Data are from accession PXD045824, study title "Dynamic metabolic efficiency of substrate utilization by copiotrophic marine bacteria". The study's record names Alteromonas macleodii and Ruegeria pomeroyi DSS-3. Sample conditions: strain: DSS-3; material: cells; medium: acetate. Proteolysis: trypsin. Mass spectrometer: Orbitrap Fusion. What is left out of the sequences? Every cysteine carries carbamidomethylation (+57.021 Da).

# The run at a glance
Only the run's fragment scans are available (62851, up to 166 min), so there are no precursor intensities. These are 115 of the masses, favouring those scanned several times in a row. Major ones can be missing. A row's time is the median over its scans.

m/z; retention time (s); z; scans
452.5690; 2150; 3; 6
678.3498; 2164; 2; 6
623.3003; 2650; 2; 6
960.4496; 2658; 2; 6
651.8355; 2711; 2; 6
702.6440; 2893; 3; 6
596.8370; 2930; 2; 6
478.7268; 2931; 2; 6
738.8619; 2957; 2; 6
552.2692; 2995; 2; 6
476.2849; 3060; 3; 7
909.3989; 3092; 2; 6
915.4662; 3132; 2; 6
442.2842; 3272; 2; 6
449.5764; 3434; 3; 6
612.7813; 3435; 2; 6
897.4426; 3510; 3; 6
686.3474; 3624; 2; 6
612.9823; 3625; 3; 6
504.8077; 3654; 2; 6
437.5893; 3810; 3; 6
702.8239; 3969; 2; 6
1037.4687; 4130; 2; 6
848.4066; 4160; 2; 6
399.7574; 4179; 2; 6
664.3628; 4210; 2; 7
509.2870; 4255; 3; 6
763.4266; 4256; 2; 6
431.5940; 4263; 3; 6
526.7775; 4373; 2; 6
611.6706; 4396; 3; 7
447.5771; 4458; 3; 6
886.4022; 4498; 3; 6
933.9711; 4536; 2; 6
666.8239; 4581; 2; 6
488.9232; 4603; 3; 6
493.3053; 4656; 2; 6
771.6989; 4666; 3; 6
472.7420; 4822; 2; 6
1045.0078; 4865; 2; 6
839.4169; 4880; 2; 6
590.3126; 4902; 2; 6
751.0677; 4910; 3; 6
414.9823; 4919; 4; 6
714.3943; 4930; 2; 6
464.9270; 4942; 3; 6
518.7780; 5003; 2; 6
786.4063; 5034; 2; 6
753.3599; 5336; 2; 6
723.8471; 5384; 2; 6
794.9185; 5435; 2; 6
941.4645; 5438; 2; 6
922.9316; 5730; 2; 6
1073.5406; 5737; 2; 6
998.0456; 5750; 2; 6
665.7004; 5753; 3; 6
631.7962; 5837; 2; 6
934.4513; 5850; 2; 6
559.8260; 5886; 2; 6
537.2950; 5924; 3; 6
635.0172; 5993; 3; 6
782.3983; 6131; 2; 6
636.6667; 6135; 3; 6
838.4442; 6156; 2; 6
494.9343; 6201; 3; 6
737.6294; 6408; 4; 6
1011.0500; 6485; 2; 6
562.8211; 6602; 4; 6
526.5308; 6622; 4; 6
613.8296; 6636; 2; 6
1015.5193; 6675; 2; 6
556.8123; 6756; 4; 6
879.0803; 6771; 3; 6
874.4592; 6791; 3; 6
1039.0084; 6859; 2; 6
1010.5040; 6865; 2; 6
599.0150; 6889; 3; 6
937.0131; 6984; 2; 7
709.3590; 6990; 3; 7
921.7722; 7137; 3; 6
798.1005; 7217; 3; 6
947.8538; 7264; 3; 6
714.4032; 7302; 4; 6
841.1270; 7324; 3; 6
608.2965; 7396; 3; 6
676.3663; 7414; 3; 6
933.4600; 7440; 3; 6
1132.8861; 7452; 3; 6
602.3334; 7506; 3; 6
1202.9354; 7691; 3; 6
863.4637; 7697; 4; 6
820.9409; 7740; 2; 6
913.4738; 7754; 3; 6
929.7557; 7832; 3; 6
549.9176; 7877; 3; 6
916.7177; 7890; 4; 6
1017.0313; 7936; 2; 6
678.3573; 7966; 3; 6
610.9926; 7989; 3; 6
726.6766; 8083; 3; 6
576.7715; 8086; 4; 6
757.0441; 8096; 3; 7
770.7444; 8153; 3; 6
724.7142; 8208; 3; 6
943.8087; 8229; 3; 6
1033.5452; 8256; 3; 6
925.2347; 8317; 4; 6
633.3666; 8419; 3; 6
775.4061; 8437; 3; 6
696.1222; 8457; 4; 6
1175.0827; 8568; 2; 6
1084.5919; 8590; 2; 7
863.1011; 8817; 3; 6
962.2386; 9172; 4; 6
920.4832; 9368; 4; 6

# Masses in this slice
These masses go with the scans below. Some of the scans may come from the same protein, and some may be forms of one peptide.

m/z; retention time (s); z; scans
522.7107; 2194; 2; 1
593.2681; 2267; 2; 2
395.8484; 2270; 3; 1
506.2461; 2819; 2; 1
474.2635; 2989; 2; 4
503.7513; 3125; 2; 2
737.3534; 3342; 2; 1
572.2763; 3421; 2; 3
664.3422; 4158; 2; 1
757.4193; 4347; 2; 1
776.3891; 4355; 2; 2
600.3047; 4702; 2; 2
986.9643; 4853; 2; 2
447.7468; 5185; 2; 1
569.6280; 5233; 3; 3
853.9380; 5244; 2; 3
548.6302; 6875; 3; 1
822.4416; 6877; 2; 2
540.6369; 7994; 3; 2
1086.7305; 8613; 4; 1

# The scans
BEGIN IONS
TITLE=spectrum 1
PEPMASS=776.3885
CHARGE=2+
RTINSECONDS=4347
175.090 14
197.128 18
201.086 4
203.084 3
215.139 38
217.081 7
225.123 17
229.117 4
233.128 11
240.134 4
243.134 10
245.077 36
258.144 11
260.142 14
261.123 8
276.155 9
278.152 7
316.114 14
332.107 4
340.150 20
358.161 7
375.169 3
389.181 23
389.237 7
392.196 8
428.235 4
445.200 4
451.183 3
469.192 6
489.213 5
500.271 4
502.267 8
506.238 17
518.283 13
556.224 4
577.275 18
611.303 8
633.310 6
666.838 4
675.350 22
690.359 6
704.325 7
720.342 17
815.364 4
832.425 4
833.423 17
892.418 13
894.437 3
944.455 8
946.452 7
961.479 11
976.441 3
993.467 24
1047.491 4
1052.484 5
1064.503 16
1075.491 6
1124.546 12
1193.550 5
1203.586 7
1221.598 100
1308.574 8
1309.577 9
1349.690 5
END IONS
ID: AMKPYQLSDELEK
Match confidence: very high
Could also be: none found
Protein: Oligoendopeptidase F (pepF, Q5LTK1)
Marked peaks:
1221.598 → y10
389.181 → internal-PYQ
675.350 → y11^2
833.423 → y7
720.342 → y6
175.090 → a2
518.283 → y4
1124.546 → y9
258.144 → y2-18
961.479 → y8
276.155 → y2
944.455 → y8-17
502.267 → internal-PYQL
611.303 → y10^2
704.325 → internal-PYQLSD
389.237 → y3
1203.586 → y10-18
633.310 → y5
1349.690 → y11
428.235 → b4
666.838 → y11-17^2
332.107 → internal-SDE
500.271 → y4-18
203.084 → b2
Looks chimeric with: ELDEATDSLANNMK (2+, m/z 775.85): b2 243.134, y2 278.152, b3 358.161, y3 392.196, y4 506.238, y5 577.275, y6 690.359, y8 892.418, y9 993.467, y10 1064.503, y11 1193.550, y12 1308.574

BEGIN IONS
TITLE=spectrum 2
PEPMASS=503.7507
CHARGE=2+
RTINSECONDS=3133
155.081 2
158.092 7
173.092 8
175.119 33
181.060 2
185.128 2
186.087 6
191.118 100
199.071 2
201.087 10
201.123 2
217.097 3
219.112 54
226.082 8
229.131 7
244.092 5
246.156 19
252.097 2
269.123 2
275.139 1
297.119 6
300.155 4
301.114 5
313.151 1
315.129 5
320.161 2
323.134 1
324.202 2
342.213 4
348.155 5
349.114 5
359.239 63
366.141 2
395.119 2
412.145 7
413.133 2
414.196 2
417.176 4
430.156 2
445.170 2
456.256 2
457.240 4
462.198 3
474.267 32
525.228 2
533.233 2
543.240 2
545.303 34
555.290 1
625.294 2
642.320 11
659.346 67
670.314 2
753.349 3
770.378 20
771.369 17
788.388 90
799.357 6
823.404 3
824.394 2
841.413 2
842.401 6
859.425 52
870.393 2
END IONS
ID: FAENADLAR
Match confidence: very high
Could also be: none found
Protein: Oligoendopeptidase F (pepF, Q5LTK1)
Marked peaks:
191.118 → a2
788.388 → y7
659.346 → y6
359.239 → y3
219.112 → b2
859.425 → y8
545.303 → y5
175.119 → y1
474.267 → y4
770.378 → y7-18
246.156 → y2
771.369 → y7-17
642.320 → y6-17
201.087 → internal-AE
226.082 → internal-EN-18
173.092 → internal-AE-28
158.092 → y1-17
229.131 → y2-17
186.087 → internal-NA
297.119 → internal-AEN-18
842.401 → y8-17
348.155 → b3
301.114 → internal-NAD
244.092 → internal-EN
315.129 → internal-AEN
342.213 → y3-17
300.155 → internal-ADL
457.240 → y4-17
462.198 → b4
430.156 → internal-ENAD
414.196 → internal-NADL
185.128 → internal-LA
841.413 → y8-18
320.161 → a3
456.256 → y4-18
445.170 → b4-17
533.233 → b5

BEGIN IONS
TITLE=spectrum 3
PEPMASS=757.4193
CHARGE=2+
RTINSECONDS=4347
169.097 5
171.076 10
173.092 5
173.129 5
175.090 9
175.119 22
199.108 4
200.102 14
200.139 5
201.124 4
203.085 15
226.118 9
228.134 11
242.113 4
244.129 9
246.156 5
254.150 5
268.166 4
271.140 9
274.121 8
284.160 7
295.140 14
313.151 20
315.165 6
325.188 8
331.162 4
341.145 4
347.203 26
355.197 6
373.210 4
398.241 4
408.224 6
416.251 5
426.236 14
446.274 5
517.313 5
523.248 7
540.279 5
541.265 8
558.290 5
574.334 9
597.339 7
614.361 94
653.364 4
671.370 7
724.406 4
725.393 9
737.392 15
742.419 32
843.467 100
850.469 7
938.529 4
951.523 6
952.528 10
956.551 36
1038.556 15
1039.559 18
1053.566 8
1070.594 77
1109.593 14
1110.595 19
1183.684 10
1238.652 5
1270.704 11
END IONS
ID: AATSLNLTQPAVTAR
Match confidence: very high
Could also be: none found
Protein: Transcriptional regulator, LysR family (SPO1110, Q5LUE4)
Marked peaks:
843.467 → y8
614.361 → y6
1070.594 → y10
956.551 → y9
742.419 → y7
347.203 → y3
175.119 → y1
313.151 → b4-18
426.236 → b5-18
1270.704 → y12
228.134 → internal-LN
1183.684 → y11
244.129 → b3
226.118 → b3-18
725.393 → y7-17
541.265 → b6-17
1053.566 → y10-17
671.370 → b7
597.339 → y6-17
315.165 → internal-SLN
200.139 → internal-LN-28
246.156 → y2
558.290 → b6
446.274 → y4
173.092 → internal-AT
169.097 → internal-PA
173.129 → internal-SL-28
517.313 → y5
540.279 → b6-18
331.162 → b4
201.124 → internal-SL
653.364 → b7-18
373.210 → internal-ATSL
268.166 → internal-PAV
724.406 → y7-18

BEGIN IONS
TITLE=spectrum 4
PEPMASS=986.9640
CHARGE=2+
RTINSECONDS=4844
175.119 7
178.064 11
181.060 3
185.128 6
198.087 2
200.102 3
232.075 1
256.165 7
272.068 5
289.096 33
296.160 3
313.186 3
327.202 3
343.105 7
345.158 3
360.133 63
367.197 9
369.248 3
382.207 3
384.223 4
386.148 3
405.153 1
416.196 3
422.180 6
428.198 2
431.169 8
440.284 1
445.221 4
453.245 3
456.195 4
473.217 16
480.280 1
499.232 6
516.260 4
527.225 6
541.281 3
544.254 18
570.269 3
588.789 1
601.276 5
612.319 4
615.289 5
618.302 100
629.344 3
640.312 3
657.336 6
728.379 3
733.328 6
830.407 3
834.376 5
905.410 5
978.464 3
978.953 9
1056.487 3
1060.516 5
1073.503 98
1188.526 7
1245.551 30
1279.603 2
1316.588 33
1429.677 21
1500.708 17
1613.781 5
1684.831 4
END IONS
ID: CQALALAGDPAATDPVCSR
Match confidence: very high
Could also be: none found
Protein: PqqA peptide cyclase (pqqE, Q5LTB4)
Marked peaks:
618.302 → y5
1073.503 → y10
360.133 → b3
289.096 → b2
1316.588 → y13
1245.551 → y12
1429.677 → y14
544.254 → b5
1500.708 → y15
473.217 → b4
256.165 → internal-ALA
1188.526 → y11
343.105 → b3-17
175.119 → y1
527.225 → b5-17
422.180 → y3
657.336 → b6
733.328 → y6
185.128 → internal-AL
601.276 → y5-17
905.410 → y8
1613.781 → y16
272.068 → b2-17
834.376 → y7
456.195 → b4-17
516.260 → a5
384.223 → internal-QALA
445.221 → a4
1684.831 → y17
313.186 → internal-QAL
629.344 → a6
728.379 → b7
200.102 → internal-QA
640.312 → b6-17
369.248 → internal-ALAL
405.153 → y3-17

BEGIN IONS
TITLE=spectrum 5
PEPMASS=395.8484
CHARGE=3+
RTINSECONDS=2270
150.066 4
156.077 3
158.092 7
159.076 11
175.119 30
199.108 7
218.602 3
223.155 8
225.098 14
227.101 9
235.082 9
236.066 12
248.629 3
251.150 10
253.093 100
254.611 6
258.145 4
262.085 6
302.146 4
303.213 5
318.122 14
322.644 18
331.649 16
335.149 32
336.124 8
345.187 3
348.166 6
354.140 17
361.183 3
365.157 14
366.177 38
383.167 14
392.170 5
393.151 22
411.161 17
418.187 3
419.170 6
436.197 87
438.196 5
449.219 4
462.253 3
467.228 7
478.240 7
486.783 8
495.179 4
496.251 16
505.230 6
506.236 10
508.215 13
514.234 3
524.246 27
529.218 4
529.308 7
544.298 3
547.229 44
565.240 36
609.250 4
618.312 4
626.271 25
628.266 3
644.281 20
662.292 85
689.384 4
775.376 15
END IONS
ID: GTDHLPETCR
Match confidence: very high
Could also be: none found
Protein: PqqA peptide cyclase (pqqE, Q5LTB4)
Marked peaks:
253.093 → internal-DH
436.197 → y3
662.292 → y5
547.229 → y4-18
366.177 → internal-DHL
565.240 → y4
335.149 → y2
175.119 → y1
524.246 → b5
393.151 → b4-18
644.281 → y5-18
322.644 → y5-18^2
411.161 → b4
354.140 → internal-TDH
496.251 → a5
331.649 → y5^2
775.376 → y6
225.098 → internal-DH-28
383.167 → a4
318.122 → y2-17
159.076 → b2
251.150 → internal-HL
506.236 → b5-18
227.101 → internal-PE
223.155 → internal-HL-28
199.108 → internal-PE-28
158.092 → y1-17
467.228 → internal-TDHL
505.230 → y8-18^2
262.085 → internal-TC
419.170 → y3-17
302.146 → b6-18^2
218.602 → y3^2
418.187 → y3-18
514.234 → y8^2

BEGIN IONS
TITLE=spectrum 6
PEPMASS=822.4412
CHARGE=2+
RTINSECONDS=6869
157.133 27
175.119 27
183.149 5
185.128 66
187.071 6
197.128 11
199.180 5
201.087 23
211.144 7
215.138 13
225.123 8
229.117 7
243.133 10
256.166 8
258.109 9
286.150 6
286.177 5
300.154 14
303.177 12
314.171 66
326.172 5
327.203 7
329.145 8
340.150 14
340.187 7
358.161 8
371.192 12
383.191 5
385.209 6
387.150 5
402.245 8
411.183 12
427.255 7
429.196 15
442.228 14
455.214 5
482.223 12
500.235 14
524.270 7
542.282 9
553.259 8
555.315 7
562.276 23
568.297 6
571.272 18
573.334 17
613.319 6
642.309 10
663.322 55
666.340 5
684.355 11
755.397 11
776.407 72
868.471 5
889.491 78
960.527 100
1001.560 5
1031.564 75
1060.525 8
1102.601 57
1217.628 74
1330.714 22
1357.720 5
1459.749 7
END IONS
ID: LAELDAAALLTCVQR
Match confidence: very high
Could also be: none found
Protein: Oligoendopeptidase F (pepF, Q5LTK1)
Marked peaks:
960.527 → y8
889.491 → y7
1031.564 → y9
1217.628 → y11
776.407 → y6
185.128 → b2
314.171 → b3
1102.601 → y10
663.322 → y5
157.133 → a2
175.119 → y1
562.276 → y4
201.087 → internal-AE
1330.714 → y12
429.196 → internal-AELD
300.154 → internal-LDA
340.150 → internal-ELD-18
215.138 → internal-LT
303.177 → y2
371.192 → internal-LDAA
197.128 → internal-LT-18
755.397 → b8
684.355 → b7
243.133 → internal-EL
258.109 → internal-DAA
542.282 → b5
329.145 → internal-DAAA
256.166 → internal-AAL
402.245 → y3
358.161 → internal-ELD
225.123 → internal-EL-18
1459.749 → y13
524.270 → b5-18
327.203 → internal-AAAL
427.255 → b4
229.117 → internal-LD
613.319 → b6
187.071 → internal-DA
286.150 → y2-17
666.340 → b7-18
286.177 → a3
868.471 → b9

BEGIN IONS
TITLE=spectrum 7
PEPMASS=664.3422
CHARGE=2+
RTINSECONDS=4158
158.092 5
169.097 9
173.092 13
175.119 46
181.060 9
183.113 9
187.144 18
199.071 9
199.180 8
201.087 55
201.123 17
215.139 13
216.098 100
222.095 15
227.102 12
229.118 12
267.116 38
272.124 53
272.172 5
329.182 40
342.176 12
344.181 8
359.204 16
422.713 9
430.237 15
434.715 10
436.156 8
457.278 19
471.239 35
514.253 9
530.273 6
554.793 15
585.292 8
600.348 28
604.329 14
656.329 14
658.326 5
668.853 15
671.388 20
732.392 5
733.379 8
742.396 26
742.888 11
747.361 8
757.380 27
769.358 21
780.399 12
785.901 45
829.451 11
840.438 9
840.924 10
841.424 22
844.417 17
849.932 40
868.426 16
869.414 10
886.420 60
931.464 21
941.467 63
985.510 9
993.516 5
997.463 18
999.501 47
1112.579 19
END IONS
ID: SQLIETAAHMAR
Match confidence: very high
Could also be: none found
Protein: Transcriptional regulator, LysR family (SPO1110, Q5LUE4)
Marked peaks:
216.098 → b2
886.420 → y8
999.501 → y9
175.119 → y1
329.182 → b3
757.380 → y7
1112.579 → y10
656.329 → y6
514.253 → y4
199.071 → b2-17
585.292 → y5
344.181 → internal-IET
158.092 → y1-17

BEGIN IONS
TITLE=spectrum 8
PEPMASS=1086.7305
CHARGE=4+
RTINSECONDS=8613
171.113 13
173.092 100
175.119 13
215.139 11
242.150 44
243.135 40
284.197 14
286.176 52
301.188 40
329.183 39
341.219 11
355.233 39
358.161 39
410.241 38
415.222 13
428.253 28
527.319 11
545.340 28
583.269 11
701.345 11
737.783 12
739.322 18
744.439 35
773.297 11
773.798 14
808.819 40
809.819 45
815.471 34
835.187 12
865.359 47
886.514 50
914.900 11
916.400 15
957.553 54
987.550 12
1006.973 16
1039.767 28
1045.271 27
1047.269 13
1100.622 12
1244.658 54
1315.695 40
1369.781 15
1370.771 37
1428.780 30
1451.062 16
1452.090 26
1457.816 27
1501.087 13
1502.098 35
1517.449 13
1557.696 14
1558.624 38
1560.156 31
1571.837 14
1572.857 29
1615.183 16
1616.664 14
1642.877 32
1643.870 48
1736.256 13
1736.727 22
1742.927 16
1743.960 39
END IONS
ID: not identified

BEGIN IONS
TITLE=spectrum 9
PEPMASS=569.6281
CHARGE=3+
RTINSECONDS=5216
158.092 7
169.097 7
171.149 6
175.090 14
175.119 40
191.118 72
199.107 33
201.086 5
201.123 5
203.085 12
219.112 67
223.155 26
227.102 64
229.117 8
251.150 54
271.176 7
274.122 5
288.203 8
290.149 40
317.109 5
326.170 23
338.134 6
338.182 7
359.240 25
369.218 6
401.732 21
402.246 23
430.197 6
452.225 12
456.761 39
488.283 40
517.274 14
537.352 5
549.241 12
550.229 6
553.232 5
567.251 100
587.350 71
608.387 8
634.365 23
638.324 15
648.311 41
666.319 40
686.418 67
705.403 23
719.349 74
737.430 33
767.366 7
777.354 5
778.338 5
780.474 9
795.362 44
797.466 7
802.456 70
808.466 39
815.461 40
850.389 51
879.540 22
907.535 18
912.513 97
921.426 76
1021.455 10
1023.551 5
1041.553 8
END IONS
ID: HLSNDVEPEVVEALR
Match confidence: very high
Could also be: none found
Protein: Oligoendopeptidase F (pepF, Q5LTK1)
Marked peaks:
567.251 → b5
912.513 → y8
587.350 → y5
686.418 → y6
227.102 → internal-EP
251.150 → b2
795.362 → b7
648.311 → b6-18
488.283 → y4
815.461 → y7
175.119 → y1
666.319 → b6
456.761 → y8^2
199.107 → internal-EP-28
223.155 → a2
359.240 → y3
326.170 → internal-VEP
638.324 → a6
549.241 → b5-18
452.225 → b4
1021.455 → b9
1041.553 → y9
288.203 → y2
229.117 → internal-VE
158.092 → y1-17
271.176 → y2-17
767.366 → a7
338.182 → b3
550.229 → b5-17
777.354 → b7-18
201.123 → internal-LS
778.338 → b7-17
317.109 → internal-SND
1023.551 → y9-18
201.086 → internal-EA
Looks chimeric with: RPLVAAEAVPAGGFVVR (3+, m/z 570.33): b5 537.352, b6 608.387, y6 634.365, y7 705.403, b7 737.430, y8 802.456, b8 808.466, b9 907.535

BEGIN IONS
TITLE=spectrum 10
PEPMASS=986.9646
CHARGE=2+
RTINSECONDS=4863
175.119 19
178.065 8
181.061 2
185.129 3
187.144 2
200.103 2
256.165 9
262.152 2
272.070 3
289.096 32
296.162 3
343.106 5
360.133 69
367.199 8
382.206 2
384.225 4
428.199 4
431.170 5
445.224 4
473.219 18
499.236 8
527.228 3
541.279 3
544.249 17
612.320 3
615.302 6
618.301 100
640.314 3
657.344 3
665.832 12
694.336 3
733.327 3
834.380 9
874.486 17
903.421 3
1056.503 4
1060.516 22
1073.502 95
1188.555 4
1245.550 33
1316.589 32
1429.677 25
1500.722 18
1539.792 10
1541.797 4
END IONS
The same precursor as scan 4 and at about the same time. The peaks in common include that scan's y5, y6, y7, y10, y12, y13, y14 and y15.
ID: CQALALAGDPAATDPVCSR
Match confidence: very high
Could also be: none found
Protein: PqqA peptide cyclase (pqqE, Q5LTB4)
Marked peaks:
618.301 → y5
1073.502 → y10
360.133 → b3
1245.550 → y12
289.096 → b2
1316.589 → y13
1429.677 → y14
175.119 → y1
1500.722 → y15
473.219 → b4
544.249 → b5
834.380 → y7
256.165 → internal-ALA
343.106 → b3-17
384.225 → internal-QALA
445.224 → a4
185.129 → internal-AL
527.228 → b5-17
657.344 → b6
733.327 → y6
272.070 → b2-17
640.314 → b6-17
262.152 → y2
200.103 → internal-QA

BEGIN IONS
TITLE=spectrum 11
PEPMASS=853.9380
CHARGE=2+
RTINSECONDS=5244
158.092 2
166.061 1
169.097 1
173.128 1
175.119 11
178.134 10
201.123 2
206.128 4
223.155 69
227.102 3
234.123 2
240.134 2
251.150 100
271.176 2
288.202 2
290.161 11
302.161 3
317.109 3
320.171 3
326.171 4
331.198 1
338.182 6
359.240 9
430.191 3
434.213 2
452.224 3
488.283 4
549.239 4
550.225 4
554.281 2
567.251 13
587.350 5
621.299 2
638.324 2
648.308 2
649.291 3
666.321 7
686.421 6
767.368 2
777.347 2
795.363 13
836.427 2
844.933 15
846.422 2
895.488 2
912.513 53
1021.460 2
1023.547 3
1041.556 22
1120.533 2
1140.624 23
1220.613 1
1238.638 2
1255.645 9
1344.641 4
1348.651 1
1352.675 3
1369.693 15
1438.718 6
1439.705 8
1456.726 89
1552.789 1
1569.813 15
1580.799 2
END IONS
The same neutral mass as scan 9, in a different charge state and at about the same time. The peaks in common include that scan's y1, y2, y3, y4, y5, y6, y8 and y9.
ID: HLSNDVEPEVVEALR
Match confidence: very high
Could also be: none found
Protein: Oligoendopeptidase F (pepF, Q5LTK1)
Marked peaks:
251.150 → b2
1456.726 → y13
223.155 → a2
912.513 → y8
1140.624 → y10
1041.556 → y9
1569.813 → y14
844.933 → precursor-18^2
1369.693 → y12
795.363 → b7
567.251 → b5
175.119 → y1
359.240 → y3
1255.645 → y11
1439.705 → y13-17
666.321 → b6
338.182 → b3
686.421 → y6
1438.718 → y13-18
587.350 → y5
488.283 → y4
549.239 → b5-18
550.225 → b5-17
326.171 → internal-VEP
317.109 → internal-SND
430.191 → internal-LSND
320.171 → b3-18
227.102 → internal-EP
1023.547 → y9-18
649.291 → b6-17
1352.675 → y12-17
452.224 → b4
638.324 → a6
1021.460 → b9
201.123 → internal-LS
777.347 → b7-18
895.488 → y8-17
1120.533 → b10
767.368 → a7
271.176 → y2-17
554.281 → internal-PEVVE
158.092 → y1-17
648.308 → b6-18
434.213 → b4-18
288.202 → y2
173.128 → internal-LS-28
1552.789 → y14-17

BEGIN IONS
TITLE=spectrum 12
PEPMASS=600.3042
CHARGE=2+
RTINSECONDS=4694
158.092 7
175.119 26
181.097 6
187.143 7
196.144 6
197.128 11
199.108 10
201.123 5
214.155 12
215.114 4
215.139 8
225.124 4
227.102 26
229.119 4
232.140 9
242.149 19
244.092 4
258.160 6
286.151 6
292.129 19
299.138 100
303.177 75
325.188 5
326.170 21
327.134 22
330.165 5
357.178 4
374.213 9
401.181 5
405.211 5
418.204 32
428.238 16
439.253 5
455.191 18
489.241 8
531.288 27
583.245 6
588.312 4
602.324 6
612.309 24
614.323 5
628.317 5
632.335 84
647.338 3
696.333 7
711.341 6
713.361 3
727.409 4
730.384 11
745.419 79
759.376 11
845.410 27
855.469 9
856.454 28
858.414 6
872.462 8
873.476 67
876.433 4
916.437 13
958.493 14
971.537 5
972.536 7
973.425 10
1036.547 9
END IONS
ID: YYQLTIDAGR
Match confidence: very high
Could also be: none found
Protein: Oligoendopeptidase F (pepF, Q5LTK1)
Marked peaks:
299.138 → a2
632.335 → y6
745.419 → y7
303.177 → y3
873.476 → y8
418.204 → y4
856.454 → y8-17
531.288 → y5
175.119 → y1
327.134 → b2
292.129 → internal-YQ
455.191 → b3
428.238 → y8-18^2
197.128 → internal-LT-18
1036.547 → y9
855.469 → y8-18
232.140 → y2
215.139 → internal-LT
187.143 → internal-LT-28
158.092 → y1-17
286.151 → y3-17
614.323 → y6-18
330.165 → internal-TID
405.211 → internal-YQL
401.181 → y4-17
201.123 → internal-ID-28
215.114 → y2-17
727.409 → y7-18
229.119 → internal-ID
244.092 → internal-DAG
357.178 → internal-IDAG
Looks chimeric with: AGIIDQIDAQR (2+, m/z 600.32): b3 242.149, y3 374.213, y4 489.241, y5 602.324, y6 730.384, y7 845.410, y8 958.493

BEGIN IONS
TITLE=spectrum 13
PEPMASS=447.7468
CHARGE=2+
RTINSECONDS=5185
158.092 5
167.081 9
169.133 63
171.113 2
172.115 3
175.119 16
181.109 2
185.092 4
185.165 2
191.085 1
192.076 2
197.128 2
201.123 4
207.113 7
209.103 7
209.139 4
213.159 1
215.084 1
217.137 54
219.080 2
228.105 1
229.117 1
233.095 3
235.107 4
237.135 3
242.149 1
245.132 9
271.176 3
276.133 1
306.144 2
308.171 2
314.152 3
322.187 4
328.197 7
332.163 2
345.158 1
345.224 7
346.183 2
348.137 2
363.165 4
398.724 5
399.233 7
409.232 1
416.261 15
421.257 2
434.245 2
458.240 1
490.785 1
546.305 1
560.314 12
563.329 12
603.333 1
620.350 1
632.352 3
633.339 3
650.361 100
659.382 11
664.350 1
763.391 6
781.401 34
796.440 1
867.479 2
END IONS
ID: IMSFAGLR
Match confidence: very high
Could also be: none found
Protein: Oligoendopeptidase F (pepF, Q5LTK1)
Marked peaks:
650.361 → y6
217.137 → a2
781.401 → y7
175.119 → y1
416.261 → y4
563.329 → y5
245.132 → b2
399.233 → y4-17
345.224 → y3
328.197 → y3-17
207.113 → internal-SF-28
763.391 → y7-18
158.092 → y1-17
235.107 → internal-SF
363.165 → internal-SFAG
633.339 → y6-17
271.176 → y2-17
632.352 → y6-18
314.152 → b3-18
219.080 → internal-MS
306.144 → internal-SFA
332.163 → b3
171.113 → internal-GL
276.133 → internal-FAG
546.305 → y5-17
191.085 → internal-MS-28
242.149 → internal-AGL

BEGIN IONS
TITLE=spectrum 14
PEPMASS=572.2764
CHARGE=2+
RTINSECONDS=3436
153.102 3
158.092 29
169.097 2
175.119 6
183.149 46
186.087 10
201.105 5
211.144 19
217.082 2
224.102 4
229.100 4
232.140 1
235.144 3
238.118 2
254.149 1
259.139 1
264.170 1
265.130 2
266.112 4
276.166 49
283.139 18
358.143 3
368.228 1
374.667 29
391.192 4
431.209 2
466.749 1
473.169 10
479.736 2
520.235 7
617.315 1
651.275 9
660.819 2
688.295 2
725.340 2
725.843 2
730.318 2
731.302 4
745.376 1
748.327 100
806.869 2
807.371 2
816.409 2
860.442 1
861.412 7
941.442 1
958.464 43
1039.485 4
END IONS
ID: NAPLPMEDTR
Match confidence: very high
Could also be: none found
Protein: Oligoendopeptidase F (pepF, Q5LTK1)
Marked peaks:
748.327 → y6
276.166 → y2
183.149 → internal-PL-28
958.464 → y8
374.667 → y6^2
158.092 → a2
211.144 → internal-PL
283.139 → b3
186.087 → b2
473.169 → internal-PMED
651.275 → y5
861.412 → y7
520.235 → y4
175.119 → y1
201.105 → internal-PM-28
391.192 → y3
229.100 → internal-PM
266.112 → b3-17
731.302 → y6-17
358.143 → internal-PME
431.209 → y7^2
169.097 → internal-AP
479.736 → y8^2
217.082 → internal-DT
265.130 → b3-18
730.318 → y6-18
259.139 → y2-17
941.442 → y8-17

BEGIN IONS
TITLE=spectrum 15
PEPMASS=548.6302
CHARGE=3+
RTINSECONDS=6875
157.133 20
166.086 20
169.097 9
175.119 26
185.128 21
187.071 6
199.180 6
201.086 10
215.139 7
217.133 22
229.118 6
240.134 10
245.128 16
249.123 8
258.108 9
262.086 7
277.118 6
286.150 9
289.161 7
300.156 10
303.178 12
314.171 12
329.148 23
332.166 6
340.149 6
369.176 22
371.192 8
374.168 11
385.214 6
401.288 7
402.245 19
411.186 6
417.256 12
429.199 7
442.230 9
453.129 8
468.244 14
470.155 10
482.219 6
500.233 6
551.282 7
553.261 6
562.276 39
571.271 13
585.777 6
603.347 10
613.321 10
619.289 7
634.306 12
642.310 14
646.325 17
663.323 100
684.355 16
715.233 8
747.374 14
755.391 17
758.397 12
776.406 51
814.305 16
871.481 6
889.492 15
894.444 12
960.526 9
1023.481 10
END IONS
The same neutral mass as scan 6, at another charge and at about the same time. Recurring here: that scan's y1, y2, y3, y4, y5, y6, y7 and y8.
ID: LAELDAAALLTCVQR
Match confidence: very high
Could also be: none found
Protein: Oligoendopeptidase F (pepF, Q5LTK1)
Marked peaks:
663.323 → y5
776.406 → y6
562.276 → y4
175.119 → y1
329.148 → internal-DAAA
185.128 → b2
157.133 → a2
402.245 → y3
755.391 → b8
684.355 → b7
889.492 → y7
303.178 → y2
758.397 → y6-18
314.171 → b3
201.086 → internal-AE
300.156 → internal-LDA
613.321 → b6
960.526 → y8
258.108 → internal-DAA
286.150 → y2-17
371.192 → internal-LDAA
215.139 → internal-LT
262.086 → internal-TC
429.199 → internal-AELD
871.481 → y7-18
332.166 → y5^2
187.071 → internal-DA
229.118 → internal-LD
385.214 → y3-17

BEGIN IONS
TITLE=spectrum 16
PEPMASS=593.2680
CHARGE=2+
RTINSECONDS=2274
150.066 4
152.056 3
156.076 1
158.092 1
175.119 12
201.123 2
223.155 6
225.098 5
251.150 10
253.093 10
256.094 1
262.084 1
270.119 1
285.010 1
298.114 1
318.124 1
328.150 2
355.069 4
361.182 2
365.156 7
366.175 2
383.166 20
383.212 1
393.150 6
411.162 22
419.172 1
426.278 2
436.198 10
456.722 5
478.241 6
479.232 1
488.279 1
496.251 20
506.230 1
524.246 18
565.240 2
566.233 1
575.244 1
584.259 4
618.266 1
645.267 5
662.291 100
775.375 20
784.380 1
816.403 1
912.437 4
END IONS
Same neutral mass as scan 5, at another charge and at about the same time. The peaks in common include that scan's b4, b5, y1, y3, y4, y5 and y6.
ID: GTDHLPETCR
Match confidence: very high
Could also be: none found
Protein: PqqA peptide cyclase (pqqE, Q5LTB4)
Marked peaks:
662.291 → y5
411.162 → b4
496.251 → a5
383.166 → a4
775.375 → y6
524.246 → b5
175.119 → y1
253.093 → internal-DH
436.198 → y3
251.150 → internal-HL
393.150 → b4-18
223.155 → internal-HL-28
645.267 → y5-17
456.722 → y7^2
225.098 → internal-DH-28
584.259 → precursor-18^2
912.437 → y7
366.175 → internal-DHL
565.240 → y4
328.150 → internal-PET
419.172 → y3-17
318.124 → y2-17
158.092 → y1-17
256.094 → b3-18
262.084 → internal-TC

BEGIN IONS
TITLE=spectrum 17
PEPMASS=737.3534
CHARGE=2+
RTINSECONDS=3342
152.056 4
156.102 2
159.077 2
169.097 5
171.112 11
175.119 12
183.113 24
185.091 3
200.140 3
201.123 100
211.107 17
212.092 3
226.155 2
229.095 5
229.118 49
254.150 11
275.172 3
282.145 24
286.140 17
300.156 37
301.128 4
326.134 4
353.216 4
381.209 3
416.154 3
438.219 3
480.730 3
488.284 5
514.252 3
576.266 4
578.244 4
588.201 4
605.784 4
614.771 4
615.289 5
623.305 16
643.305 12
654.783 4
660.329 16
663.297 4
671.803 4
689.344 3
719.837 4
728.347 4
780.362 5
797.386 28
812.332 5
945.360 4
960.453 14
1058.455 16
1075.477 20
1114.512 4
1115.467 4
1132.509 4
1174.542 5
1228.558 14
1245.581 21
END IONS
ID: EVAVDYHGDKNNL
Match confidence: very high
Could also be: none found
Protein: Transcriptional regulator, LysR family (SPO1110, Q5LUE4)
Marked peaks:
201.123 → a2
229.118 → b2
300.156 → b3
797.386 → y7
282.145 → b3-18
1245.581 → y11
1075.477 → y9
211.107 → b2-18
286.140 → internal-AVD
1058.455 → y9-17
660.329 → y6
960.453 → y8
1228.558 → b11
643.305 → y6-17
171.112 → internal-VA
1174.542 → y10
780.362 → y7-17
488.284 → y4
229.095 → internal-NN
1114.512 → b10
671.803 → b12^2
605.784 → b11-18^2
728.347 → precursor-18^2
301.128 → internal-YH
663.297 → b12-17^2
480.730 → y8^2
514.252 → b5
416.154 → internal-DYH
381.209 → b4-18

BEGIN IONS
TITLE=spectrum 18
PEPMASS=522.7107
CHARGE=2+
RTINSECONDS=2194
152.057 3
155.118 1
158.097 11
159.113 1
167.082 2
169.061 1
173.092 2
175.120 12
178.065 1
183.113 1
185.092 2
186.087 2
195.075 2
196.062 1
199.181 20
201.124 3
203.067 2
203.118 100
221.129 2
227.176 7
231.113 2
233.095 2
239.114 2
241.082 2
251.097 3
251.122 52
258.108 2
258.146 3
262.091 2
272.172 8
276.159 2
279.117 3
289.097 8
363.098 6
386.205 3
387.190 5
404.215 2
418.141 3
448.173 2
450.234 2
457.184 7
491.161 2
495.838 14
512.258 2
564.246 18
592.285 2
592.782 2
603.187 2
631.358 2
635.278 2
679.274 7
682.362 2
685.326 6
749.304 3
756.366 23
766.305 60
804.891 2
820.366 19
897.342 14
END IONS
ID: FMSDCQEK
Match confidence: very high
Could also be: none found
Protein: Oligoendopeptidase F (pepF, Q5LTK1)
Marked peaks:
766.305 → y6
251.122 → a2
564.246 → y4
897.342 → y7
679.274 → y5
363.098 → internal-SDC
387.190 → y3-17
418.141 → internal-CQE
279.117 → b2
386.205 → y3-18
258.146 → y2-18
404.215 → y3
276.159 → y2

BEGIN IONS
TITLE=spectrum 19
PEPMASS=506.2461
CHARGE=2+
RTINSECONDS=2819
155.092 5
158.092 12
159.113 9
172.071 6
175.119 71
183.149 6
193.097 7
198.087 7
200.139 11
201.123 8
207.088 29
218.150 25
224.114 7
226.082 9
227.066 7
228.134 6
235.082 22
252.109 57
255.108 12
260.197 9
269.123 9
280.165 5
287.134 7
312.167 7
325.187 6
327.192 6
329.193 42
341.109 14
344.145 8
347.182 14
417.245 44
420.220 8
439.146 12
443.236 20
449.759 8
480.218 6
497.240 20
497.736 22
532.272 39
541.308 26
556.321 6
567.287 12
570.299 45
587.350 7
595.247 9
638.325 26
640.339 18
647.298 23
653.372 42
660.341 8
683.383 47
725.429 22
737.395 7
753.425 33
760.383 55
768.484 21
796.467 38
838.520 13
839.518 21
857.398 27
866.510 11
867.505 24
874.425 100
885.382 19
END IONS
ID: HNLDDLER
Match confidence: very high
Could also be: none found
Protein: PqqA peptide cyclase (pqqE, Q5LTB4)
Marked peaks:
874.425 → y7
175.119 → y1
252.109 → b2
760.383 → y6
417.245 → y3
532.272 → y4
857.398 → y7-17
647.298 → y5
235.082 → b2-17
497.736 → precursor-17^2
497.240 → precursor-18^2
347.182 → b3-18
158.092 → y1-17
200.139 → internal-NL-28
595.247 → b5
344.145 → internal-LDD
224.114 → a2
287.134 → y2-17
228.134 → internal-NL
480.218 → b4
Looks chimeric with: GNTVAFGSTR (2+, m/z 505.26): b2 172.071, y4 420.220, y5 567.287, y6 638.325, y7 737.395

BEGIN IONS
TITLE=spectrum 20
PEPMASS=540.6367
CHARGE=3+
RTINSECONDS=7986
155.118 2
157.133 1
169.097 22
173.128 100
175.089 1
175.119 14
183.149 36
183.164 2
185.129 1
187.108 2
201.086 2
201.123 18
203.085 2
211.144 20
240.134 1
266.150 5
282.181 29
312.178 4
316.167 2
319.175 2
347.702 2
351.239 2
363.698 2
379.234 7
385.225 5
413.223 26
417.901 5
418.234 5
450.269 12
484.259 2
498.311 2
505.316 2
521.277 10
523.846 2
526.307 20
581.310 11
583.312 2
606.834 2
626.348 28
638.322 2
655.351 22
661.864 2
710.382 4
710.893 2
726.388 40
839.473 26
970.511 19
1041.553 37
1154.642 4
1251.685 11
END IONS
ID: TVPAPIAMLAELTHR
Match confidence: very high
Could also be: none found
Protein: PqqA peptide cyclase (pqqE, Q5LTB4)
Marked peaks:
173.128 → a2
726.388 → y6
1041.553 → y9
183.149 → internal-PI-28
282.181 → internal-API
626.348 → y11^2
839.473 → y7
413.223 → y3
169.097 → internal-PA
655.351 → y5
526.307 → y4
211.144 → internal-PI
970.511 → y8
201.123 → b2
175.119 → y1
450.269 → internal-PAPIA
1251.685 → y11
581.310 → internal-PAPIAM
521.277 → y9^2
379.234 → internal-PAPI
266.150 → internal-PAP
710.382 → y13^2
312.178 → y2
1154.642 → y10
661.864 → y12^2
319.175 → y5-18^2
363.698 → y6^2
201.086 → internal-AE
316.167 → internal-IAM
203.085 → internal-AM
638.322 → y5-17
157.133 → internal-IA-28
185.129 → internal-IA
175.089 → internal-AM-28

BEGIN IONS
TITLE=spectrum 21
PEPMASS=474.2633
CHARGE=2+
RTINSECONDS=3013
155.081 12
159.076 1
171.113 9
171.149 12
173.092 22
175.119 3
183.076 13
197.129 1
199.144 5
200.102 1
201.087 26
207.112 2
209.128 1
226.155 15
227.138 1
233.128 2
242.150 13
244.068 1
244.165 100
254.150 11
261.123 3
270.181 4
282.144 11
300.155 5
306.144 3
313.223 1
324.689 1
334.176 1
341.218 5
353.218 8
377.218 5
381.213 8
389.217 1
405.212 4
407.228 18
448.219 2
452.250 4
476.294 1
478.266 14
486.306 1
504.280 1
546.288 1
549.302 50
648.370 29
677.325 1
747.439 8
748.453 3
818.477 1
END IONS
ID: EAVVAAYPK
Match confidence: very high
Could also be: none found
Protein: Oligoendopeptidase F (pepF, Q5LTK1)
Marked peaks:
244.165 → y2
549.302 → y5
648.370 → y6
201.087 → b2
173.092 → a2
407.228 → y3
226.155 → y2-18
478.266 → y4
183.076 → b2-18
242.150 → internal-VAA
171.149 → internal-VV-28
282.144 → b3-18
171.113 → internal-AV
381.213 → b4-18
747.439 → y7
300.155 → b3
341.218 → internal-AVVA
199.144 → internal-VV
452.250 → b5-18
405.212 → internal-VAAY
270.181 → internal-AVV
306.144 → internal-AAY
261.123 → internal-YP
233.128 → internal-YP-28
324.689 → y6^2
818.477 → y8
389.217 → y3-18
227.138 → y2-17

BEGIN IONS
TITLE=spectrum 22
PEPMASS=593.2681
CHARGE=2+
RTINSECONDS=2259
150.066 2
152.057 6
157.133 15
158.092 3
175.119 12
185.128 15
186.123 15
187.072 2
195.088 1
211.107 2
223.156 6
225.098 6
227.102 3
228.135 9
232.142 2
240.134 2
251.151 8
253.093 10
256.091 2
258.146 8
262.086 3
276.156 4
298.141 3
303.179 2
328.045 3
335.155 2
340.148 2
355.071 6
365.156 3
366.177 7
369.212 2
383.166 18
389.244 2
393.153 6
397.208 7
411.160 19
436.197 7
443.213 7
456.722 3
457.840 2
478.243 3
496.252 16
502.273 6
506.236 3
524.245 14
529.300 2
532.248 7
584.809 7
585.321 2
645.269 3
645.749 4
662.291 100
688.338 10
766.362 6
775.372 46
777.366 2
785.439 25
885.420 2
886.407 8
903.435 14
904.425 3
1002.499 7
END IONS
The same precursor as scan 16 and at about the same time. Shared peaks include that scan's b4, b5, y1, y3, y5, y6 and y7^2.
ID: GTDHLPETCR
Match confidence: very high
Could also be: none found
Protein: PqqA peptide cyclase (pqqE, Q5LTB4)
Marked peaks:
662.291 → y5
775.372 → y6
411.160 → b4
383.166 → a4
496.252 → a5
524.245 → b5
175.119 → y1
253.093 → internal-DH
251.151 → internal-HL
366.177 → internal-DHL
436.197 → y3
223.156 → internal-HL-28
225.098 → internal-DH-28
393.153 → b4-18
227.102 → internal-PE
645.269 → y5-17
506.236 → b5-18
456.722 → y7^2
262.086 → internal-TC
158.092 → y1-17
256.091 → b3-18

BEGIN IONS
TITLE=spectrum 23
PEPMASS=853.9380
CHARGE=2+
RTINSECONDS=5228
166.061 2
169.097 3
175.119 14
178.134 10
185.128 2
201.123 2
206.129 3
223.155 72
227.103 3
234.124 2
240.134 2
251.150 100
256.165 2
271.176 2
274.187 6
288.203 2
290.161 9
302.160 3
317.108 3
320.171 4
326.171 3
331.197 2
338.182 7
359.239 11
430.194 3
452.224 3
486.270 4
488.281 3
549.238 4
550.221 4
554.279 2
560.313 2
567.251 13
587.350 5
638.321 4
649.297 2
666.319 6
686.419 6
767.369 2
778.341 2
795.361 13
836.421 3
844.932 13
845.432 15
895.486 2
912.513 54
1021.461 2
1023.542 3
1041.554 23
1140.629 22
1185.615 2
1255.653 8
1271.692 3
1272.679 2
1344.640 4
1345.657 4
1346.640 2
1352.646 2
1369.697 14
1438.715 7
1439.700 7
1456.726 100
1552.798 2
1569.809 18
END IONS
Same precursor as scan 11 and at about the same time. The peaks in common include that scan's y6, y8, y9, y10, y11, y12, y13 and y14.
ID: HLSNDVEPEVVEALR
Match confidence: very high
Could also be: none found
Protein: Oligoendopeptidase F (pepF, Q5LTK1)
Marked peaks:
251.150 → b2
1456.726 → y13
223.155 → a2
912.513 → y8
1041.554 → y9
1140.629 → y10
1569.809 → y14
845.432 → precursor-17^2
175.119 → y1
1369.697 → y12
567.251 → b5
795.361 → b7
844.932 → precursor-18^2
359.239 → y3
1255.653 → y11
1438.715 → y13-18
1439.700 → y13-17
338.182 → b3
666.319 → b6
686.419 → y6
587.350 → y5
638.321 → a6
549.238 → b5-18
320.171 → b3-18
550.221 → b5-17
452.224 → b4
227.103 → internal-EP
326.171 → internal-VEP
488.281 → y4
1023.542 → y9-18
317.108 → internal-SND
430.194 → internal-LSND
554.279 → internal-PEVVE
201.123 → internal-LS
288.203 → y2
649.297 → b6-17
895.486 → y8-17
1021.461 → b9
271.176 → y2-17
185.128 → internal-AL
778.341 → b7-17
767.369 → a7

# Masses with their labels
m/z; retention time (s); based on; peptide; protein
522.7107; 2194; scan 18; FMSDCQEK; pepF
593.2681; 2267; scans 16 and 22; GTDHLPETCR; pqqE
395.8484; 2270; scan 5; GTDHLPETCR; pqqE
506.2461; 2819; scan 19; HNLDDLER; pqqE
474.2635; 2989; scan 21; EAVVAAYPK; pepF
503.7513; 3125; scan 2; FAENADLAR; pepF
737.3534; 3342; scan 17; EVAVDYHGDKNNL; Transcriptional regulator, LysR family (Q5LUE4)
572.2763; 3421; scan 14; NAPLPMEDTR; pepF
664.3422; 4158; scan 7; SQLIETAAHMAR; Transcriptional regulator, LysR family (Q5LUE4)
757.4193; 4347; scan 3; AATSLNLTQPAVTAR; Transcriptional regulator, LysR family (Q5LUE4)
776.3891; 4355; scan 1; AMKPYQLSDELEK; pepF
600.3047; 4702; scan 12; YYQLTIDAGR; pepF
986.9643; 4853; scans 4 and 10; CQALALAGDPAATDPVCSR; pqqE
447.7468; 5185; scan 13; IMSFAGLR; pepF
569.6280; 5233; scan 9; HLSNDVEPEVVEALR; pepF
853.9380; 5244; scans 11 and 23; HLSNDVEPEVVEALR; pepF
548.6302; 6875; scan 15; LAELDAAALLTCVQR; pepF
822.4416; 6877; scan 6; LAELDAAALLTCVQR; pepF
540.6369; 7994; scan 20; TVPAPIAMLAELTHR; pqqE
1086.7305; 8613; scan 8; unassigned; -

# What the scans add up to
- Scans 1, 2, 6, 9, 11, 12, 13, 14, 15, 18, 21 and 23: 9 peptides of Oligoendopeptidase F (pepF, Q5LTK1). These scans cover residues 62-76, 87-104, 107-114, 141-149, 159-171, 266-289 and 313-322 of its 606 residues.
- Scans 3, 7 and 17: 3 peptides of Transcriptional regulator, LysR family (SPO1110, Q5LUE4). These scans cover residues 24-38 and 276-300 of its 300 residues.
- Scans 4, 5, 10, 16, 19, 20 and 22: 4 peptides of PqqA peptide cyclase (pqqE, Q5LTB4). These scans cover residues 12-26, 167-174, 301-310 and 324-342 of its 374 residues.